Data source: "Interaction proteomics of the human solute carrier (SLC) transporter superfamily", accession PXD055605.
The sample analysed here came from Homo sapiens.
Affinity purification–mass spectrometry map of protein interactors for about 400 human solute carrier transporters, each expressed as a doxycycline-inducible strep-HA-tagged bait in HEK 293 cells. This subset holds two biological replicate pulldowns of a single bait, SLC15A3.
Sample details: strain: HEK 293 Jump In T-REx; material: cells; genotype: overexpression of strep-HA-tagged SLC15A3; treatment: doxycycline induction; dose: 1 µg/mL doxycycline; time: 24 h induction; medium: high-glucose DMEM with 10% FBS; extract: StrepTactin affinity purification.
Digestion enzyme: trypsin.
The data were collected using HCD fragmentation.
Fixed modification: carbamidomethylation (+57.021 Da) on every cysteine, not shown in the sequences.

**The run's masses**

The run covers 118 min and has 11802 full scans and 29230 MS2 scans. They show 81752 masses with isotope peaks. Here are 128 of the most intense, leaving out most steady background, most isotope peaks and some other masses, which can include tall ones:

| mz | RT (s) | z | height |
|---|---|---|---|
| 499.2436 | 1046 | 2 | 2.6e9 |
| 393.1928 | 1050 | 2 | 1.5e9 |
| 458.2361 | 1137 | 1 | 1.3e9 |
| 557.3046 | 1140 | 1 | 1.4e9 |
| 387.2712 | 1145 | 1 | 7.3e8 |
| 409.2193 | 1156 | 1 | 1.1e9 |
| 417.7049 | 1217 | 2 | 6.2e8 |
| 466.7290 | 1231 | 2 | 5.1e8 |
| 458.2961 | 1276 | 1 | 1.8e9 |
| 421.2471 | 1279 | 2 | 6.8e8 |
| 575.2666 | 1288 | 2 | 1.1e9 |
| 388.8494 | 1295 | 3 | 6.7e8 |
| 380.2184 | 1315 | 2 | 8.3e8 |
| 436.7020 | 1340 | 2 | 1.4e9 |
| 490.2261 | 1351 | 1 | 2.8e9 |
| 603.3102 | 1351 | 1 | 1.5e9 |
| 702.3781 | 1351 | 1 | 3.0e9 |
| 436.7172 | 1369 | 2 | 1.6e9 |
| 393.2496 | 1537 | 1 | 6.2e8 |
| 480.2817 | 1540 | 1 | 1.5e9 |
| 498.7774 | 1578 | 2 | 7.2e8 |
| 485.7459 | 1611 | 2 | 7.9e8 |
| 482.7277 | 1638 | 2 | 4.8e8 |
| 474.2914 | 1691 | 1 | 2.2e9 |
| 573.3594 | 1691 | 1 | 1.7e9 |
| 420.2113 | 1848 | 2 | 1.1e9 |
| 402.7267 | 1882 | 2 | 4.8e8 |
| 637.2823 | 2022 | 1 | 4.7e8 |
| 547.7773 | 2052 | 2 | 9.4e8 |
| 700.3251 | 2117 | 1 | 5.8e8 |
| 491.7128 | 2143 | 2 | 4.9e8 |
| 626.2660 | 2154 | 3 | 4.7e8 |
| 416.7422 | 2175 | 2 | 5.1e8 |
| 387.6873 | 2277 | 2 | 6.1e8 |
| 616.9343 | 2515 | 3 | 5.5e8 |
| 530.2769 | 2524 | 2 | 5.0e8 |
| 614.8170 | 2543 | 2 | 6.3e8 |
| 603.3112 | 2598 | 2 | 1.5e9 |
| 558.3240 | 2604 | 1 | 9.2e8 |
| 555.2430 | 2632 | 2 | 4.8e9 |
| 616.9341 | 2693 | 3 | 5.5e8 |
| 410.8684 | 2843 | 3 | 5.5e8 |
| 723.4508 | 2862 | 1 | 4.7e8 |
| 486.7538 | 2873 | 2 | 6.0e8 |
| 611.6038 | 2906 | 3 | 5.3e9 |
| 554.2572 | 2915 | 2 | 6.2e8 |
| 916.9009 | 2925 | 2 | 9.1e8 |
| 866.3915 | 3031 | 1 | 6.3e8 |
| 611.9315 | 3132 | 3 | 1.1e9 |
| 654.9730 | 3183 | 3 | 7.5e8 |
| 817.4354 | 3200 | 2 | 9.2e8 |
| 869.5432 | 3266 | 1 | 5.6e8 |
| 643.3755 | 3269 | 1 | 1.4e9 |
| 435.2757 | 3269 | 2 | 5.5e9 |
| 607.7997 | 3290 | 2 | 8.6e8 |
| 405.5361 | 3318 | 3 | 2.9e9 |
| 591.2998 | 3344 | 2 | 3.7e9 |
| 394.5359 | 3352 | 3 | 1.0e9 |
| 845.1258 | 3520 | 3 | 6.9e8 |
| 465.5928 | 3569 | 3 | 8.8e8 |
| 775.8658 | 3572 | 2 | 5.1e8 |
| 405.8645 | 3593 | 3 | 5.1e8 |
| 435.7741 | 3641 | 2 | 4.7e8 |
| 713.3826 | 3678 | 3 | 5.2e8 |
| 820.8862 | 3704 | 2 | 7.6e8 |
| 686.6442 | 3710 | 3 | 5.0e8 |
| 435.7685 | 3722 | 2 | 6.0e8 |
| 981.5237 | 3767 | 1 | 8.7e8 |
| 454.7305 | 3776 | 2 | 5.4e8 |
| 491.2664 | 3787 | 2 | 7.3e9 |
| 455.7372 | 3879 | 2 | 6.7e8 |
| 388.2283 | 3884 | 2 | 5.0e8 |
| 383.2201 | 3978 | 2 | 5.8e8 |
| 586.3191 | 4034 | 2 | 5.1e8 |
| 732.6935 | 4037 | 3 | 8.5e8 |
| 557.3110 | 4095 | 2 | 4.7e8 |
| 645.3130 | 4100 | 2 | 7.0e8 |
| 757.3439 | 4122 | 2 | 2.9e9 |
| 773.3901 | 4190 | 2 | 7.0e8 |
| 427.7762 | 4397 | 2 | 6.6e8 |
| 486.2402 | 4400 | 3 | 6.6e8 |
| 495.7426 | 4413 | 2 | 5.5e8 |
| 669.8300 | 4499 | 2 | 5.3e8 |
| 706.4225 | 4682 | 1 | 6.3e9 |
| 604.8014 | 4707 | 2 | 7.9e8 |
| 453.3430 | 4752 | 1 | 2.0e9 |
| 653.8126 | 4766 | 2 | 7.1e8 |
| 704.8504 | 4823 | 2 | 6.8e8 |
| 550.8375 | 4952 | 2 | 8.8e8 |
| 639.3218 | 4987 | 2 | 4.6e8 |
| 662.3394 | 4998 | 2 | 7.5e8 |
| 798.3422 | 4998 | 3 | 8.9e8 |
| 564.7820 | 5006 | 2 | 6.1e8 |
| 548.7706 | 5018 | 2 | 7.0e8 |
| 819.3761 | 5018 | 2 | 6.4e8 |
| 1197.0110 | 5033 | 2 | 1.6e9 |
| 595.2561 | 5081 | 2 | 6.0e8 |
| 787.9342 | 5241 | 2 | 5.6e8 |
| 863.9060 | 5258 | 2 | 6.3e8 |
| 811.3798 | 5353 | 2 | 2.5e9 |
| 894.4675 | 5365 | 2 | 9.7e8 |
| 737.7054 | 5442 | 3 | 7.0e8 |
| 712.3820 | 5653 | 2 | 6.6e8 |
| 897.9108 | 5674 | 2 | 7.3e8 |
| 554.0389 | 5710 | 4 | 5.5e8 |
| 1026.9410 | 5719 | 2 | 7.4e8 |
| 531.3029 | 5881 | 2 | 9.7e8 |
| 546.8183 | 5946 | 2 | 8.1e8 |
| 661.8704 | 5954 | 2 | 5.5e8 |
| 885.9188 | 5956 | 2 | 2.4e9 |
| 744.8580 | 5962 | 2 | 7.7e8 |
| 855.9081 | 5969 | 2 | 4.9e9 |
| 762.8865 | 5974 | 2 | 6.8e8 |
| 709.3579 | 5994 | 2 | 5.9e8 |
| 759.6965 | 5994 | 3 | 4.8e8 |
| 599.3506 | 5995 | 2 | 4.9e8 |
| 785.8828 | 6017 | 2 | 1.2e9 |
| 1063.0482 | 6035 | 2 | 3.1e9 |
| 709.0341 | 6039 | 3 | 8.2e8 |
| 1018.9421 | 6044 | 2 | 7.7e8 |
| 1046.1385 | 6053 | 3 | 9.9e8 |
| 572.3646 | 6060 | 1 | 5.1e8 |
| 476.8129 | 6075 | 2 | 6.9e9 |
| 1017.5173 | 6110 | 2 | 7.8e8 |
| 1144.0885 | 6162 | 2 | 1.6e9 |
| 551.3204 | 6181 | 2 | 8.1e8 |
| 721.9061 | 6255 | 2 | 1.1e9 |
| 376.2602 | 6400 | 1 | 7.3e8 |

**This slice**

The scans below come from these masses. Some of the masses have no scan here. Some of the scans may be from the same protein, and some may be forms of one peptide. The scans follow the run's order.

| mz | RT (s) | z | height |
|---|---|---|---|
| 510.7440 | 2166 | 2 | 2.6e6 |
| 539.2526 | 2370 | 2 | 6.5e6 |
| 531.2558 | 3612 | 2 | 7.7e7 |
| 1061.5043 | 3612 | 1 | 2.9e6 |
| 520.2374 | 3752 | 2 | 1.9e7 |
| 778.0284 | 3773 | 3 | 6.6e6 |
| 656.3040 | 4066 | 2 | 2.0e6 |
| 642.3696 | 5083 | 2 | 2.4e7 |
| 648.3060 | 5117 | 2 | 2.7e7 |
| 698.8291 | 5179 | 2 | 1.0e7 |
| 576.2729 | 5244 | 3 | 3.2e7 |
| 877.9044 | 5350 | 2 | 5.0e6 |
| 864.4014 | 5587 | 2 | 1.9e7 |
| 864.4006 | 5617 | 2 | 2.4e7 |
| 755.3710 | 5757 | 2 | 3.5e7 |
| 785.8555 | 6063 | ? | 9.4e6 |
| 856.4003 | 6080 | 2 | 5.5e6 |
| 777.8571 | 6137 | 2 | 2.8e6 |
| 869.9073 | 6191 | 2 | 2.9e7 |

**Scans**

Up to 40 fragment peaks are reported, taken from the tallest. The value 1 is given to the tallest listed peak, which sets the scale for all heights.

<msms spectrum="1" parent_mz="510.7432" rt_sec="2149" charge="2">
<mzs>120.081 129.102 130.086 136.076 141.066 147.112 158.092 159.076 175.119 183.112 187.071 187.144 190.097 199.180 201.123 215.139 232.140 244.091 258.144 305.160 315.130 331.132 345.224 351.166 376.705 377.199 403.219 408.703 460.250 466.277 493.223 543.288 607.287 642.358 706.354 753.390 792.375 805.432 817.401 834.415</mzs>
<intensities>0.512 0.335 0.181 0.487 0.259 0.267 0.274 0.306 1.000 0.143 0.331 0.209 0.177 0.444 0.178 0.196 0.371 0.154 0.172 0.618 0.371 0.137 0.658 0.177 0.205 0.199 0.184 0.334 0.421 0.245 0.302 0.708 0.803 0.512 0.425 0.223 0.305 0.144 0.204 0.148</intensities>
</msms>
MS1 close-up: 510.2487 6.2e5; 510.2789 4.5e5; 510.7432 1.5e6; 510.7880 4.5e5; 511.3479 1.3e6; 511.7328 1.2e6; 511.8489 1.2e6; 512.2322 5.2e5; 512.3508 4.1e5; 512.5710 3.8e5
Suggested sequence: ADQVM[Oxidation]DLGR (near certain)
From: Solute carrier family 15 member 3 (SLC15A3, Q8IY34)
Labelled peaks:
175.12: y1
232.14: y2
345.22: y3
460.25: y4
607.29: y5
706.35: y6
834.42: y7
187.07: b2
315.13: b3
158.09: y1-NH3
543.29: y5-CH4SO
642.36: y6-CH4SO
408.70: y7-H2O++
159.08: a2
244.09: int(DQ)

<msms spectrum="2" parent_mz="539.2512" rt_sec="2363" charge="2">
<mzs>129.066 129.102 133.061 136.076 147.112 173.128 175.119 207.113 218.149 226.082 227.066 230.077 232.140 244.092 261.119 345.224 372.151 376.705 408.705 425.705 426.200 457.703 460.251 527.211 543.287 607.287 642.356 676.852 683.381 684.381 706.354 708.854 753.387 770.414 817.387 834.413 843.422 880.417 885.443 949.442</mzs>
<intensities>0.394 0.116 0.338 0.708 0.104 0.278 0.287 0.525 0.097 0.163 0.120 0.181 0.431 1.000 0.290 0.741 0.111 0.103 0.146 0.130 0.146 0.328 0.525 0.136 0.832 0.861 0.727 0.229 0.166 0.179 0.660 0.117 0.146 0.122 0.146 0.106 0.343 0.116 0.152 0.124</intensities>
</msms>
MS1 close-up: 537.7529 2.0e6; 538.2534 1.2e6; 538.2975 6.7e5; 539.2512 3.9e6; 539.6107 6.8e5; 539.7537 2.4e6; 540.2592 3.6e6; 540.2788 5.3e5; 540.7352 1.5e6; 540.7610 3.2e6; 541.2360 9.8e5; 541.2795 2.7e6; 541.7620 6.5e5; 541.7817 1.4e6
Relative to scan 1, the neutral mass is about 57.02 Da heavier. The peaks in common include scan 1's y1, y2, y3, y4, y5, y6 and y7. Moved by the same mass: scan 1's b2 to 244.09 (b3 here), b3 to 372.15 (b4 here).
Suggested sequence: GADQVM[Oxidation]DLGR (near certain)
From: Solute carrier family 15 member 3 (SLC15A3, Q8IY34)
Labelled peaks:
175.12: y1
232.14: y2
345.22: y3
460.25: y4
607.29: y5
706.35: y6
834.41: y7
949.44: y8
129.07: b2
244.09: b3
372.15: b4
543.29: y5-CH4SO
642.36: y6-CH4SO
770.41: y7-CH4SO
817.39: y7-NH3
408.71: y7-H2O++
885.44: y8-CH4SO
226.08: b3-H2O

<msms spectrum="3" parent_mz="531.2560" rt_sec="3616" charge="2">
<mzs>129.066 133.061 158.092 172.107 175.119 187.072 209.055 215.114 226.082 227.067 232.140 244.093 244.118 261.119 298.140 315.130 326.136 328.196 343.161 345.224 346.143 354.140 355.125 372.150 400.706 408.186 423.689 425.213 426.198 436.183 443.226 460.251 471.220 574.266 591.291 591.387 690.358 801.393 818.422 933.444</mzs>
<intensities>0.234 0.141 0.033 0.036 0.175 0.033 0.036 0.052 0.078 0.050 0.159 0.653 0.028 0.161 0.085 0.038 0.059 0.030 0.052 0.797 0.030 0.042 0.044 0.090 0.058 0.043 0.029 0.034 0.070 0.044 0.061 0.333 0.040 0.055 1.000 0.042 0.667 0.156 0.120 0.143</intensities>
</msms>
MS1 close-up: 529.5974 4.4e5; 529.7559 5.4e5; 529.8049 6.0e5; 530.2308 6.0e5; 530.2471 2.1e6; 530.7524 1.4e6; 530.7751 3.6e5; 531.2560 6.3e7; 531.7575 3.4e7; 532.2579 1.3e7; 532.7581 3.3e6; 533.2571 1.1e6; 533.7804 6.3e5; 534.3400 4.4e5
Relative to scan 2, the neutral mass is about 15.99 Da lighter. Shared peaks include that scan's b2, b3, b4, y1, y2, y3 and y4. Moved by the same mass: scan 2's y5 to 591.29, y6 to 690.36, y7 to 818.42, y8 to 933.44.
Suggested sequence: GADQVMDLGR (near certain)
From: Solute carrier family 15 member 3 (SLC15A3, Q8IY34)
Labelled peaks:
175.12: y1
232.14: y2
345.22: y3
460.25: y4
591.29: y5
690.36: y6
818.42: y7
933.44: y8
129.07: b2
244.09: b3
372.15: b4
471.22: b5
158.09: y1-NH3
215.11: y2-NH3
328.20: y3-NH3
443.23: y4-NH3
574.27: y5-NH3
801.39: y7-NH3
400.71: y7-H2O++
226.08: b3-H2O
354.14: b4-H2O
355.13: b4-NH3
187.07: int(AD)
315.13: int(ADQ)
343.16: int(DQV)
346.14: int(VMD)

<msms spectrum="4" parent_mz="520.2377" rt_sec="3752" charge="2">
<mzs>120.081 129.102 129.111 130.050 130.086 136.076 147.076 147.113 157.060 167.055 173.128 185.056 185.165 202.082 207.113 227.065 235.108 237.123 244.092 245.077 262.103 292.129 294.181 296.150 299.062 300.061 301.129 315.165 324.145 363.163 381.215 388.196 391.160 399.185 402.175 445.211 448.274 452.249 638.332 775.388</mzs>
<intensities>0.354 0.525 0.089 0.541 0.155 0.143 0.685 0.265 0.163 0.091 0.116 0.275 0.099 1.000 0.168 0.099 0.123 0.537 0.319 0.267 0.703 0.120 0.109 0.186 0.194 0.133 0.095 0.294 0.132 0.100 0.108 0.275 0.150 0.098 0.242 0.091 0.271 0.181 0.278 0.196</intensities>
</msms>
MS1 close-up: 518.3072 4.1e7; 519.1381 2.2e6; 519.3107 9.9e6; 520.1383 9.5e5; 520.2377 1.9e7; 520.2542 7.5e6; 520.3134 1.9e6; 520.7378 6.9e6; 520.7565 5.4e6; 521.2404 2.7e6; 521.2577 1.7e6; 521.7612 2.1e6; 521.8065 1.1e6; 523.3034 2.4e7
Suggested sequence: SNLTSFGADQ (likely)
From: Solute carrier family 15 member 3 (SLC15A3, Q8IY34), if the peptide is right
Labelled peaks:
147.08: y1
262.10: y2
202.08: b2
315.17: b3
130.05: y1-NH3
244.09: y2-H2O
245.08: y2-NH3
185.06: b2-NH3
399.19: b4-NH3
207.11: int(SF-CO)
235.11: int(SF)
292.13: int(SFG)
363.16: int(SFGA)
391.16: int(FGAD)
120.08: imm. F

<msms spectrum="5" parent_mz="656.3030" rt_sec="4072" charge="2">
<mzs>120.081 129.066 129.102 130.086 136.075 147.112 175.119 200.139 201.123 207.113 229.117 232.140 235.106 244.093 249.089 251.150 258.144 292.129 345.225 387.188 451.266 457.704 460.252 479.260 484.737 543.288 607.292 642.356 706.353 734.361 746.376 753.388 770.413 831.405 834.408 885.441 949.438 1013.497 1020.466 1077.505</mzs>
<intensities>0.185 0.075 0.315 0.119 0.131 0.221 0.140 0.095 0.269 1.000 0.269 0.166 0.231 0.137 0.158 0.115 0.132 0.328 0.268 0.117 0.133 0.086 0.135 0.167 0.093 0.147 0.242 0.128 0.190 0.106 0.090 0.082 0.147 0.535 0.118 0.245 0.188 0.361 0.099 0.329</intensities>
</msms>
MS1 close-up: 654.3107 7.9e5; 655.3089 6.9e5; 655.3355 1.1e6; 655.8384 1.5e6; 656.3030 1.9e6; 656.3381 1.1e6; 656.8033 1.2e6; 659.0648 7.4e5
Relative to scan 2, the neutral mass is about 234.10 Da heavier. Shared peaks include that scan's y1, y2, y3, y4, y5, y6, y7 and y8.
Suggested sequence: SFGADQVM[Oxidation]DLGR (near certain)
From: Solute carrier family 15 member 3 (SLC15A3, Q8IY34)
Labelled peaks:
175.12: y1
232.14: y2
345.23: y3
460.25: y4
607.29: y5
706.35: y6
834.41: y7
949.44: y8
1020.47: y9
1077.51: y10
235.11: b2
292.13: b3
543.29: y5-CH4SO
642.36: y6-CH4SO
770.41: y7-CH4SO
885.44: y8-CH4SO
1013.50: y10-CH4SO
207.11: a2
129.07: int(GA)
201.12: int(DL-CO)
229.12: int(DL)
244.09: int(DQ)
120.08: imm. F

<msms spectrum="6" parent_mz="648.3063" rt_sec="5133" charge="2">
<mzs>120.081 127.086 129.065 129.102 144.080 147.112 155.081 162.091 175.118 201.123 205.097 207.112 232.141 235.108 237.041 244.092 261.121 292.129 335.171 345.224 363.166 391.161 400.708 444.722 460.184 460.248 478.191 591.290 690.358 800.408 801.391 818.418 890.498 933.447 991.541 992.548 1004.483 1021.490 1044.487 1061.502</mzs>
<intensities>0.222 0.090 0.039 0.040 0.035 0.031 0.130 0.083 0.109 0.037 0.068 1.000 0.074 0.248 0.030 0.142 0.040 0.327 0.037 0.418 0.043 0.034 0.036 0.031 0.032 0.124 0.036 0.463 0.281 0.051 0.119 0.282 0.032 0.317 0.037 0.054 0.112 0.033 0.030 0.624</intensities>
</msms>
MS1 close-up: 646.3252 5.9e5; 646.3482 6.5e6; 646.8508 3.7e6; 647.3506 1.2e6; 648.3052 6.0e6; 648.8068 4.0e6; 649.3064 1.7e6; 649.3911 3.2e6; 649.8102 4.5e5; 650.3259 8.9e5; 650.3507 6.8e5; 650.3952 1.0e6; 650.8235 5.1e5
Against scan 5, this peptide measures about 15.99 Da lighter. Shared peaks include scan 5's b2, b3, y1, y2, y3 and y4. Moved by the same mass: scan 5's y5 to 591.29, y6 to 690.36, y7 to 818.42, y8 to 933.45, y9 to 1004.48.
Suggested sequence: SFGADQVMDLGR (near certain)
From: Solute carrier family 15 member 3 (SLC15A3, Q8IY34)
Labelled peaks:
175.12: y1
232.14: y2
345.22: y3
460.25: y4
591.29: y5
690.36: y6
818.42: y7
933.45: y8
1004.48: y9
1061.50: y10
235.11: b2
292.13: b3
363.17: b4
478.19: b5
800.41: y7-H2O
801.39: y7-NH3
400.71: y7-H2O++
460.18: b5-H2O
207.11: a2
335.17: a4
129.07: int(GA)
205.10: int(FG)
244.09: int(DQ)
391.16: int(FGAD)
120.08: imm. F

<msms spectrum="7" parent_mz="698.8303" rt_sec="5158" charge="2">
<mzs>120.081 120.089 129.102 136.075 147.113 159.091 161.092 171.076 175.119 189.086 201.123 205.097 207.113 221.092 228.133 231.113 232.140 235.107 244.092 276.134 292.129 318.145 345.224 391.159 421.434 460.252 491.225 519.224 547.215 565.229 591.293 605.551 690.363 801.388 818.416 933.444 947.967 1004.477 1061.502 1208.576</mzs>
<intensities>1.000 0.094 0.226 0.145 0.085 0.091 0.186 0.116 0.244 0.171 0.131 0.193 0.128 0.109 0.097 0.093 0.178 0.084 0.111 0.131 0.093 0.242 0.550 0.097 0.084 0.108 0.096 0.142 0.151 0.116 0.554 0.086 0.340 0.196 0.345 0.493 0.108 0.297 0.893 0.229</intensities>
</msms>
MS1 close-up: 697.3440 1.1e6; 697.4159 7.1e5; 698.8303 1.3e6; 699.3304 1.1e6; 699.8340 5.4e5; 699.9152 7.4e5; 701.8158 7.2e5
Relative to scan 6, the neutral mass is about 101.05 Da heavier. Recurring here: scan 6's y3, y4, y5, y6, y7, y8, y9 and y10.
Suggested sequence: TSFGADQVMDLGR (near certain)
From: Solute carrier family 15 member 3 (SLC15A3, Q8IY34)
Labelled peaks:
175.12: y1
232.14: y2
345.22: y3
460.25: y4
591.29: y5
690.36: y6
818.42: y7
933.44: y8
1004.48: y9
1061.50: y10
1208.58: y11
189.09: b2
801.39: y7-NH3
171.08: b2-H2O
318.15: b3-H2O
161.09: a2
205.10: int(FG)
207.11: int(SF-CO)
228.13: int(QV)
235.11: int(SF)
244.09: int(DQ)
276.13: int(FGA)
292.13: int(SFG)
391.16: int(FGAD)
120.08: imm. F

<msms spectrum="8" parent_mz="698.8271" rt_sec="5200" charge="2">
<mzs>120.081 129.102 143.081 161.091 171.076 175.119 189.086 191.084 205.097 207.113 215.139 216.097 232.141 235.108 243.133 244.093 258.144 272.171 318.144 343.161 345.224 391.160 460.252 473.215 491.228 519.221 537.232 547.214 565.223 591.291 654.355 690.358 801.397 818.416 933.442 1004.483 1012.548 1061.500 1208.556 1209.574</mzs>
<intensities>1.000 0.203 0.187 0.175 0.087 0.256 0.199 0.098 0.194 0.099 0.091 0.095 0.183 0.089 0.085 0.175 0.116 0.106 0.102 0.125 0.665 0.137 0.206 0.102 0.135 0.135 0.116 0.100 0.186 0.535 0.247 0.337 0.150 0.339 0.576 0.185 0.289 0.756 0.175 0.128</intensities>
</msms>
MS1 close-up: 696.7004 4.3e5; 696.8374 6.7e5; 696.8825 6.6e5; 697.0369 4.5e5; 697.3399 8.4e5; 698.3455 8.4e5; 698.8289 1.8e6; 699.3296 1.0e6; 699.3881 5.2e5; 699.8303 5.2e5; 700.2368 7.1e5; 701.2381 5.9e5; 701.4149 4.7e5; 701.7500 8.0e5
Same precursor as scan 7. The peaks in common include scan 7's y4, y5, y6, y7, y8, y9, y10 and y11.
Suggested sequence: TSFGADQVMDLGR (near certain)
From: Solute carrier family 15 member 3 (SLC15A3, Q8IY34)
Labelled peaks:
175.12: y1
232.14: y2
345.22: y3
460.25: y4
591.29: y5
690.36: y6
818.42: y7
933.44: y8
1004.48: y9
1061.50: y10
1208.56: y11
189.09: b2
801.40: y7-NH3
171.08: b2-H2O
318.14: b3-H2O
161.09: a2
205.10: int(FG)
207.11: int(SF-CO)
216.10: int(DQ-CO)
235.11: int(SF)
244.09: int(DQ)
343.16: int(DQV)
391.16: int(FGAD)
120.08: imm. F

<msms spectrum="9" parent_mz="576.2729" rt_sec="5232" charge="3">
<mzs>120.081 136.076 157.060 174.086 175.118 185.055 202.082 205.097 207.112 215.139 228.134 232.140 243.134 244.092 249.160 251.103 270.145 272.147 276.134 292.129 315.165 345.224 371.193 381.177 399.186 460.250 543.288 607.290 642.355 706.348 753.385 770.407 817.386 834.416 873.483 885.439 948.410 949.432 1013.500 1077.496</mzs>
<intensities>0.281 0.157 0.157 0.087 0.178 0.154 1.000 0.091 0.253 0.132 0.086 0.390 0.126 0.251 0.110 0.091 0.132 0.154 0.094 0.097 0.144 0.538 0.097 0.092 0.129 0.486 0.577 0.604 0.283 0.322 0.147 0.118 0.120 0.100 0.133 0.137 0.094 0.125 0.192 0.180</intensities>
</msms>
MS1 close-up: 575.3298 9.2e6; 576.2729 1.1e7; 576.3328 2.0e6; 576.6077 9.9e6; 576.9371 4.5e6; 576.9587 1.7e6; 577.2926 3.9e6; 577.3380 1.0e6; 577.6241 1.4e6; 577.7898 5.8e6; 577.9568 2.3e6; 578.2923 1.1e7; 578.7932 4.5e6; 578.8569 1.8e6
Relative to scan 5, this peptide measures about 415.21 Da heavier. Recurring here: that scan's y2, y3, y4, y5, y6, y7, y8 and y10.
Suggested sequence: SNLTSFGADQVM[Oxidation]DLGR (near certain)
From: Solute carrier family 15 member 3 (SLC15A3, Q8IY34)
Labelled peaks:
175.12: y1
232.14: y2
345.22: y3
460.25: y4
607.29: y5
706.35: y6
834.42: y7
949.43: y8
1077.50: y10
202.08: b2
315.17: b3
543.29: y5-CH4SO
642.36: y6-CH4SO
817.39: y7-NH3
885.44: y8-CH4SO
1013.50: y10-CH4SO
185.06: b2-NH3
399.19: b4-NH3
174.09: a2
205.10: int(FG)
215.14: int(LT)
228.13: int(NL)
244.09: int(DQ)
276.13: int(FGA)
292.13: int(SFG)
120.08: imm. F

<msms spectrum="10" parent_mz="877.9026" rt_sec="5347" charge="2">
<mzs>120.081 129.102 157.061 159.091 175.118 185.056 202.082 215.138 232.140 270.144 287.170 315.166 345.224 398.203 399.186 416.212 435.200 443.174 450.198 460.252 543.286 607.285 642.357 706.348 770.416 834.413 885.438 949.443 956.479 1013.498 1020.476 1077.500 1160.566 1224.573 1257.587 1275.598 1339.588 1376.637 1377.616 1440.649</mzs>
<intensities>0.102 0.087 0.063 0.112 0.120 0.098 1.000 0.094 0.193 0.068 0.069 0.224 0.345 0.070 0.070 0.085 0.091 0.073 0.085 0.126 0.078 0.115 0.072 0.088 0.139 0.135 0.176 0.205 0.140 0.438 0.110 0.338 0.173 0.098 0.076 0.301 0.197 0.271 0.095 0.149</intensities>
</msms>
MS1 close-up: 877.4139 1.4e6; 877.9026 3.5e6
Relative to scan 9, this peptide measures about 27.99 Da heavier. The peaks in common include that scan's y2, y3, y4, y5, y6, y7, y8 and y10.
Suggested sequence: SNLTS[Formyl]FGADQVM[Oxidation]DLGR (very likely)
From: Solute carrier family 15 member 3 (SLC15A3, Q8IY34)
Labelled peaks:
175.12: y1
232.14: y2
345.22: y3
460.25: y4
607.29: y5
706.35: y6
834.41: y7
949.44: y8
1020.48: y9
1077.50: y10
1224.57: y11
1339.59: y12
1440.65: y13
202.08: b2
315.17: b3
416.21: b4
543.29: y5-CH4SO
642.36: y6-CH4SO
770.42: y7-CH4SO
885.44: y8-CH4SO
956.48: y9-CH4SO
1013.50: y10-CH4SO
1160.57: y11-CH4SO
1275.60: y12-CH4SO
1376.64: y13-CH4SO
185.06: b2-NH3
398.20: b4-H2O
399.19: b4-NH3
287.17: a3
215.14: int(LT)
120.08: imm. F

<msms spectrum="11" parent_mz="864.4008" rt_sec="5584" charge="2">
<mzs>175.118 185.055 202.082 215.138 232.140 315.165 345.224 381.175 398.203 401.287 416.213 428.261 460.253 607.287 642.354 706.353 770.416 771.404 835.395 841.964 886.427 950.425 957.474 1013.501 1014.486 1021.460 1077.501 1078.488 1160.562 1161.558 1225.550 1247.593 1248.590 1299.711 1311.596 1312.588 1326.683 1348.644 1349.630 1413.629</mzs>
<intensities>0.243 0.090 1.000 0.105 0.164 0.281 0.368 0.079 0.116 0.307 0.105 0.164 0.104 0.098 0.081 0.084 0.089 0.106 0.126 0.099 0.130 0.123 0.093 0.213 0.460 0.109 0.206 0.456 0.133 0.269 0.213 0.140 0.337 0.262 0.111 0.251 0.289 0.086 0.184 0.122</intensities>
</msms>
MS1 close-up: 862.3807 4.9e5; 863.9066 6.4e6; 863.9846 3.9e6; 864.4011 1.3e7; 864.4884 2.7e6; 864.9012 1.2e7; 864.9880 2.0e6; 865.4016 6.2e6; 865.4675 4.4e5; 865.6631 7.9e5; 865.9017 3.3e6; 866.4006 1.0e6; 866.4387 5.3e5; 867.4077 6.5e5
Compared with scan 9, the neutral mass is about 0.99 Da heavier. Recurring here: scan 9's b2, b3, y1, y2, y3, y4, y5 and y6. Moved by the same mass: scan 9's y7 to 835.40, y8 to 950.43, y10 to 1078.49.
Suggested sequence: SNLTSFGADQ[Deamidated]VM[Oxidation]DLGR (near certain)
From: Solute carrier family 15 member 3 (SLC15A3, Q8IY34)
Labelled peaks:
175.12: y1
232.14: y2
345.22: y3
460.25: y4
607.29: y5
706.35: y6
835.40: y7
950.43: y8
1021.46: y9
1078.49: y10
1225.55: y11
1312.59: y12
1413.63: y13
202.08: b2
315.17: b3
416.21: b4
642.35: y6-CH4SO
886.43: y8-CH4SO
1014.49: y10-CH4SO
1161.56: y11-CH4SO
1248.59: y12-CH4SO
1349.63: y13-CH4SO
185.06: b2-NH3
398.20: b4-H2O
215.14: int(LT)

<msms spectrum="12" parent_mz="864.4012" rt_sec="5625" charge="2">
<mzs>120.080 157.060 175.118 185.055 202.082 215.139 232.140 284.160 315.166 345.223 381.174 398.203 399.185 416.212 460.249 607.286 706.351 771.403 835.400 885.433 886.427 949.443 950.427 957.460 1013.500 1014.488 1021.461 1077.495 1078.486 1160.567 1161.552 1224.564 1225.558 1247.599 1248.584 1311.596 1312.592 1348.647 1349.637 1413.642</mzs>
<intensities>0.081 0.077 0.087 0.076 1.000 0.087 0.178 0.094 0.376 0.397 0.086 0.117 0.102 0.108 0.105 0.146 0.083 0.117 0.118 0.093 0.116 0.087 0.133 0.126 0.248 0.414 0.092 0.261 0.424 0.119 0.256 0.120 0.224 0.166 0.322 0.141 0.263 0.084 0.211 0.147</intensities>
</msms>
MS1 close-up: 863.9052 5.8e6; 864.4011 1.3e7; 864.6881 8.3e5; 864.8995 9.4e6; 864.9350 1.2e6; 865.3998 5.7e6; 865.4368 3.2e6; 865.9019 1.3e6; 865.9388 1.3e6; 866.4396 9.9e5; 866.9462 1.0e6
Same precursor as scan 11. Shared peaks include scan 11's y6, y7, y8, y9, y10, y11, y12 and y13.
Suggested sequence: SNLTSFGADQ[Deamidated]VM[Oxidation]DLGR (near certain)
From: Solute carrier family 15 member 3 (SLC15A3, Q8IY34)
Labelled peaks:
175.12: y1
232.14: y2
345.22: y3
460.25: y4
607.29: y5
706.35: y6
835.40: y7
950.43: y8
1021.46: y9
1078.49: y10
1225.56: y11
1312.59: y12
1413.64: y13
202.08: b2
315.17: b3
416.21: b4
771.40: y7-CH4SO
886.43: y8-CH4SO
957.46: y9-CH4SO
1014.49: y10-CH4SO
1161.55: y11-CH4SO
1248.58: y12-CH4SO
1349.64: y13-CH4SO
185.06: b2-NH3
398.20: b4-H2O
399.19: b4-NH3
215.14: int(LT)
120.08: imm. F

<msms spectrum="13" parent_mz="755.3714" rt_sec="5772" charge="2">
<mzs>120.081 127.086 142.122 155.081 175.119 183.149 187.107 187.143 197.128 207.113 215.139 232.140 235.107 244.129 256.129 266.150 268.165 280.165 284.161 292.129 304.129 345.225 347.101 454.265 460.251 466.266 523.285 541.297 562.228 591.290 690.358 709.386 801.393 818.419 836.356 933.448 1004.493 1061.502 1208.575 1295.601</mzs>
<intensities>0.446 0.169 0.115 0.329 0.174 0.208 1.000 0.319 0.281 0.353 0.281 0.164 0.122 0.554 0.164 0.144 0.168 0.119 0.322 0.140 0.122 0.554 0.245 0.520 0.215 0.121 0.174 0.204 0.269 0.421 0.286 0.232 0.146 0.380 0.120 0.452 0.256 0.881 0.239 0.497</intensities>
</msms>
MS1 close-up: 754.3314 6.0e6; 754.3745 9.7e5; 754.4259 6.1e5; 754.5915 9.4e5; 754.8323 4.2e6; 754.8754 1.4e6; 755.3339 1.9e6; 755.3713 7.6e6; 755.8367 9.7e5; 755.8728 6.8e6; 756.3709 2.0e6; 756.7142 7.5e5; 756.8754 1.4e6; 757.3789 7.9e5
Relative to scan 7, the neutral mass is about 113.08 Da heavier. The peaks in common include that scan's y4, y5, y6, y7, y8, y9, y10 and y11.
Suggested sequence: LTSFGADQVMDLGR (near certain)
From: Solute carrier family 15 member 3 (SLC15A3, Q8IY34)
Labelled peaks:
175.12: y1
232.14: y2
345.23: y3
460.25: y4
591.29: y5
690.36: y6
818.42: y7
933.45: y8
1004.49: y9
1061.50: y10
1208.58: y11
1295.60: y12
215.14: b2
801.39: y7-NH3
197.13: b2-H2O
284.16: b3-H2O
187.14: a2
207.11: int(SF-CO)
235.11: int(SF)
292.13: int(SFG)
120.08: imm. F

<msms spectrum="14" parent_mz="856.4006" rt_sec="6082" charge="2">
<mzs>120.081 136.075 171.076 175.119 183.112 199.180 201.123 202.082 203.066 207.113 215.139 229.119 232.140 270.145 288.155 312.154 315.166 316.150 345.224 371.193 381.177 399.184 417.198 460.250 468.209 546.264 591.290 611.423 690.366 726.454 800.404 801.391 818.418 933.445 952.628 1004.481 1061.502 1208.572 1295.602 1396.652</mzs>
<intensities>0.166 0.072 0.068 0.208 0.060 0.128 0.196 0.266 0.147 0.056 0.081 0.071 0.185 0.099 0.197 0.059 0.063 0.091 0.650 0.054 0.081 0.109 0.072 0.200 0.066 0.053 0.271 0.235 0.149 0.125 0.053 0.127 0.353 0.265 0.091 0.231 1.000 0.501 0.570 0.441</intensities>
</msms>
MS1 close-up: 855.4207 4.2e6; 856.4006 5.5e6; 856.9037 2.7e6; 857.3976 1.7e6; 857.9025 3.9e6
Relative to scan 11, the neutral mass is about 16.00 Da lighter. Shared peaks include scan 11's y1, y2, y3 and y4. Moved by the same mass: scan 11's y5 to 591.29, y6 to 690.37.
Suggested sequence: SN[Deamidated]LTSFGADQVMDLGR (very likely)
From: Solute carrier family 15 member 3 (SLC15A3, Q8IY34)
Labelled peaks:
175.12: y1
232.14: y2
345.22: y3
460.25: y4
591.29: y5
690.37: y6
818.42: y7
933.45: y8
1004.48: y9
1061.50: y10
1208.57: y11
1295.60: y12
1396.65: y13
203.07: b2
316.15: b3
417.20: b4
800.40: y7-H2O
801.39: y7-NH3
399.18: b4-H2O
288.16: a3
201.12: int(N[Deamidated]L-CO)
215.14: int(LT)
229.12: int(N[Deamidated]L)
120.08: imm. F

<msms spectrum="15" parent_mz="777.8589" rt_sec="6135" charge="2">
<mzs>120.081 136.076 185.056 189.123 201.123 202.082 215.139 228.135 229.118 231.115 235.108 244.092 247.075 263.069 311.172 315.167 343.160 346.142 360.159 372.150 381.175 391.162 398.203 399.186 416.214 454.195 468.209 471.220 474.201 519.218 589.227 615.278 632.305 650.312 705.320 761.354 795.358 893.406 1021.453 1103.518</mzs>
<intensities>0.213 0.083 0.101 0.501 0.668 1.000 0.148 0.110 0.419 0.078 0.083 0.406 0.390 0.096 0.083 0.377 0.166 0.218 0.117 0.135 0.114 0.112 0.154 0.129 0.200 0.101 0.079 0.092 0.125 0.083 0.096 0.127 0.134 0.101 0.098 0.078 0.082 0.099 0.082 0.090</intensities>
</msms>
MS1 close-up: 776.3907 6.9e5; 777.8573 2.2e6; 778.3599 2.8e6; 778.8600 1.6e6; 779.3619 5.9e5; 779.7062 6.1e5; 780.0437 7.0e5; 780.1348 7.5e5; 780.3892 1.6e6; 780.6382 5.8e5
Relative to scan 11, this peptide measures about 173.08 Da lighter. The peaks in common include scan 11's b2, b3 and b4.
Suggested sequence: SNLTSFGADQVMDLG (near certain)
From: Solute carrier family 15 member 3 (SLC15A3, Q8IY34)
Labelled peaks:
189.12: y2
202.08: b2
315.17: b3
416.21: b4
650.31: b6
893.41: b9
1021.45: b10
185.06: b2-NH3
398.20: b4-H2O
399.19: b4-NH3
632.31: b6-H2O
761.35: b8-NH3
201.12: int(DL-CO)
215.14: int(LT)
228.14: int(NL)
229.12: int(DL)
231.12: int(VM)
235.11: int(SF)
244.09: int(DQ)
247.08: int(MD)
343.16: int(DQV)
346.14: int(VMD)
360.16: int(MDL)
372.15: int(GADQ)
391.16: int(FGAD)
474.20: int(DQVM)
120.08: imm. F

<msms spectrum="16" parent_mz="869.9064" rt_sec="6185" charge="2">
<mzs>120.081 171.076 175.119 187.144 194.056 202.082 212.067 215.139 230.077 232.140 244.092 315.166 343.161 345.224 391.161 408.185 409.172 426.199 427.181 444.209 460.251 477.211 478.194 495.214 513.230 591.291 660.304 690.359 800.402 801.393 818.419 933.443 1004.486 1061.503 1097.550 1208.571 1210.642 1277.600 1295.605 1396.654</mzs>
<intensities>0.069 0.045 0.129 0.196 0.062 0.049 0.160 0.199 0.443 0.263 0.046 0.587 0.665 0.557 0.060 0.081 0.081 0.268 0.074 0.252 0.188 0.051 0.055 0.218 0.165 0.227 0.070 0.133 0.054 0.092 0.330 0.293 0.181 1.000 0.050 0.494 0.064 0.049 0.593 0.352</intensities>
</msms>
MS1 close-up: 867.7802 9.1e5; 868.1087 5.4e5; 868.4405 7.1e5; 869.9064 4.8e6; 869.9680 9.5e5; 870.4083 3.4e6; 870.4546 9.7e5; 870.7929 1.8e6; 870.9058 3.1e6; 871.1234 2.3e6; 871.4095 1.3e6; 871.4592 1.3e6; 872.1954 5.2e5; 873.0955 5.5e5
Compared with scan 10, the neutral mass is about 15.99 Da lighter. The peaks in common include that scan's y1, y2, y3 and y4. Shifted by that mass: scan 10's y5 to 591.29, y6 to 690.36, y7 to 818.42, y8 to 933.44, y9 to 1004.49.
Suggested sequence: [Formyl]-SNLTSFGADQVMDLGR (likely); or S[Formyl]NLTSFGADQVMDLGR (long shot)
Localization is not certain.
From: Solute carrier family 15 member 3 (SLC15A3, Q8IY34)
Labelled peaks (top candidate):
175.12: y1
232.14: y2
345.22: y3
460.25: y4
591.29: y5
690.36: y6
818.42: y7
933.44: y8
1004.49: y9
1061.50: y10
1208.57: y11
1295.61: y12
1396.65: y13
230.08: b2
343.16: b3
444.21: b4
800.40: y7-H2O
801.39: y7-NH3
1277.60: y12-H2O
212.07: b2-H2O
426.20: b4-H2O
427.18: b4-NH3
513.23: b5-H2O
660.30: b6-H2O
202.08: a2
315.17: a3
187.14: int(LT-CO)
215.14: int(LT)
244.09: int(DQ)
391.16: int(FGAD)
120.08: imm. F

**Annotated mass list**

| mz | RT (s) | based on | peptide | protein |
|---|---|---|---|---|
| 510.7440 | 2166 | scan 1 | ADQVM[Oxidation]DLGR | SLC15A3 |
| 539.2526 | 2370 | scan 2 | GADQVM[Oxidation]DLGR | SLC15A3 |
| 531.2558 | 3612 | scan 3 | GADQVMDLGR | SLC15A3 |
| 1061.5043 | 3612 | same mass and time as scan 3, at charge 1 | GADQVMDLGR | SLC15A3 |
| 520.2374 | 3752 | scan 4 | SNLTSFGADQ (uncertain) | SLC15A3, if the peptide is right |
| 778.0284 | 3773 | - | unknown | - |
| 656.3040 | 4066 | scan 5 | SFGADQVM[Oxidation]DLGR | SLC15A3 |
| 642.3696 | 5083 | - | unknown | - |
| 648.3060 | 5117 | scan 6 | SFGADQVMDLGR | SLC15A3 |
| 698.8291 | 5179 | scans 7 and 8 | TSFGADQVMDLGR | SLC15A3 |
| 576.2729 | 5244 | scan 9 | SNLTSFGADQVM[Oxidation]DLGR | SLC15A3 |
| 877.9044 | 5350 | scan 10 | SNLTS[Formyl]FGADQVM[Oxidation]DLGR | SLC15A3 |
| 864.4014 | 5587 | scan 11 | SNLTSFGADQ[Deamidated]VM[Oxidation]DLGR | SLC15A3 |
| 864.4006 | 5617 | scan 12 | SNLTSFGADQ[Deamidated]VM[Oxidation]DLGR | SLC15A3 |
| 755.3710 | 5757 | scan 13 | LTSFGADQVMDLGR | SLC15A3 |
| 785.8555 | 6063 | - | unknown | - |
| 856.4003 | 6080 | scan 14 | SN[Deamidated]LTSFGADQVMDLGR | SLC15A3 |
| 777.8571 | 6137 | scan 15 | SNLTSFGADQVMDLG | SLC15A3 |
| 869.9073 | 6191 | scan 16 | [Formyl]-SNLTSFGADQVMDLGR (site uncertain) | SLC15A3 |

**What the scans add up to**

- Scans 1, 2, 3, 5, 6, 7, 8, 9, 10, 11, 12, 13, 14, 15 and 16: 7 peptides of Solute carrier family 15 member 3 (SLC15A3, Q8IY34). These scans cover residues 177-192 of its 581 residues. Scan 4 may belong here too.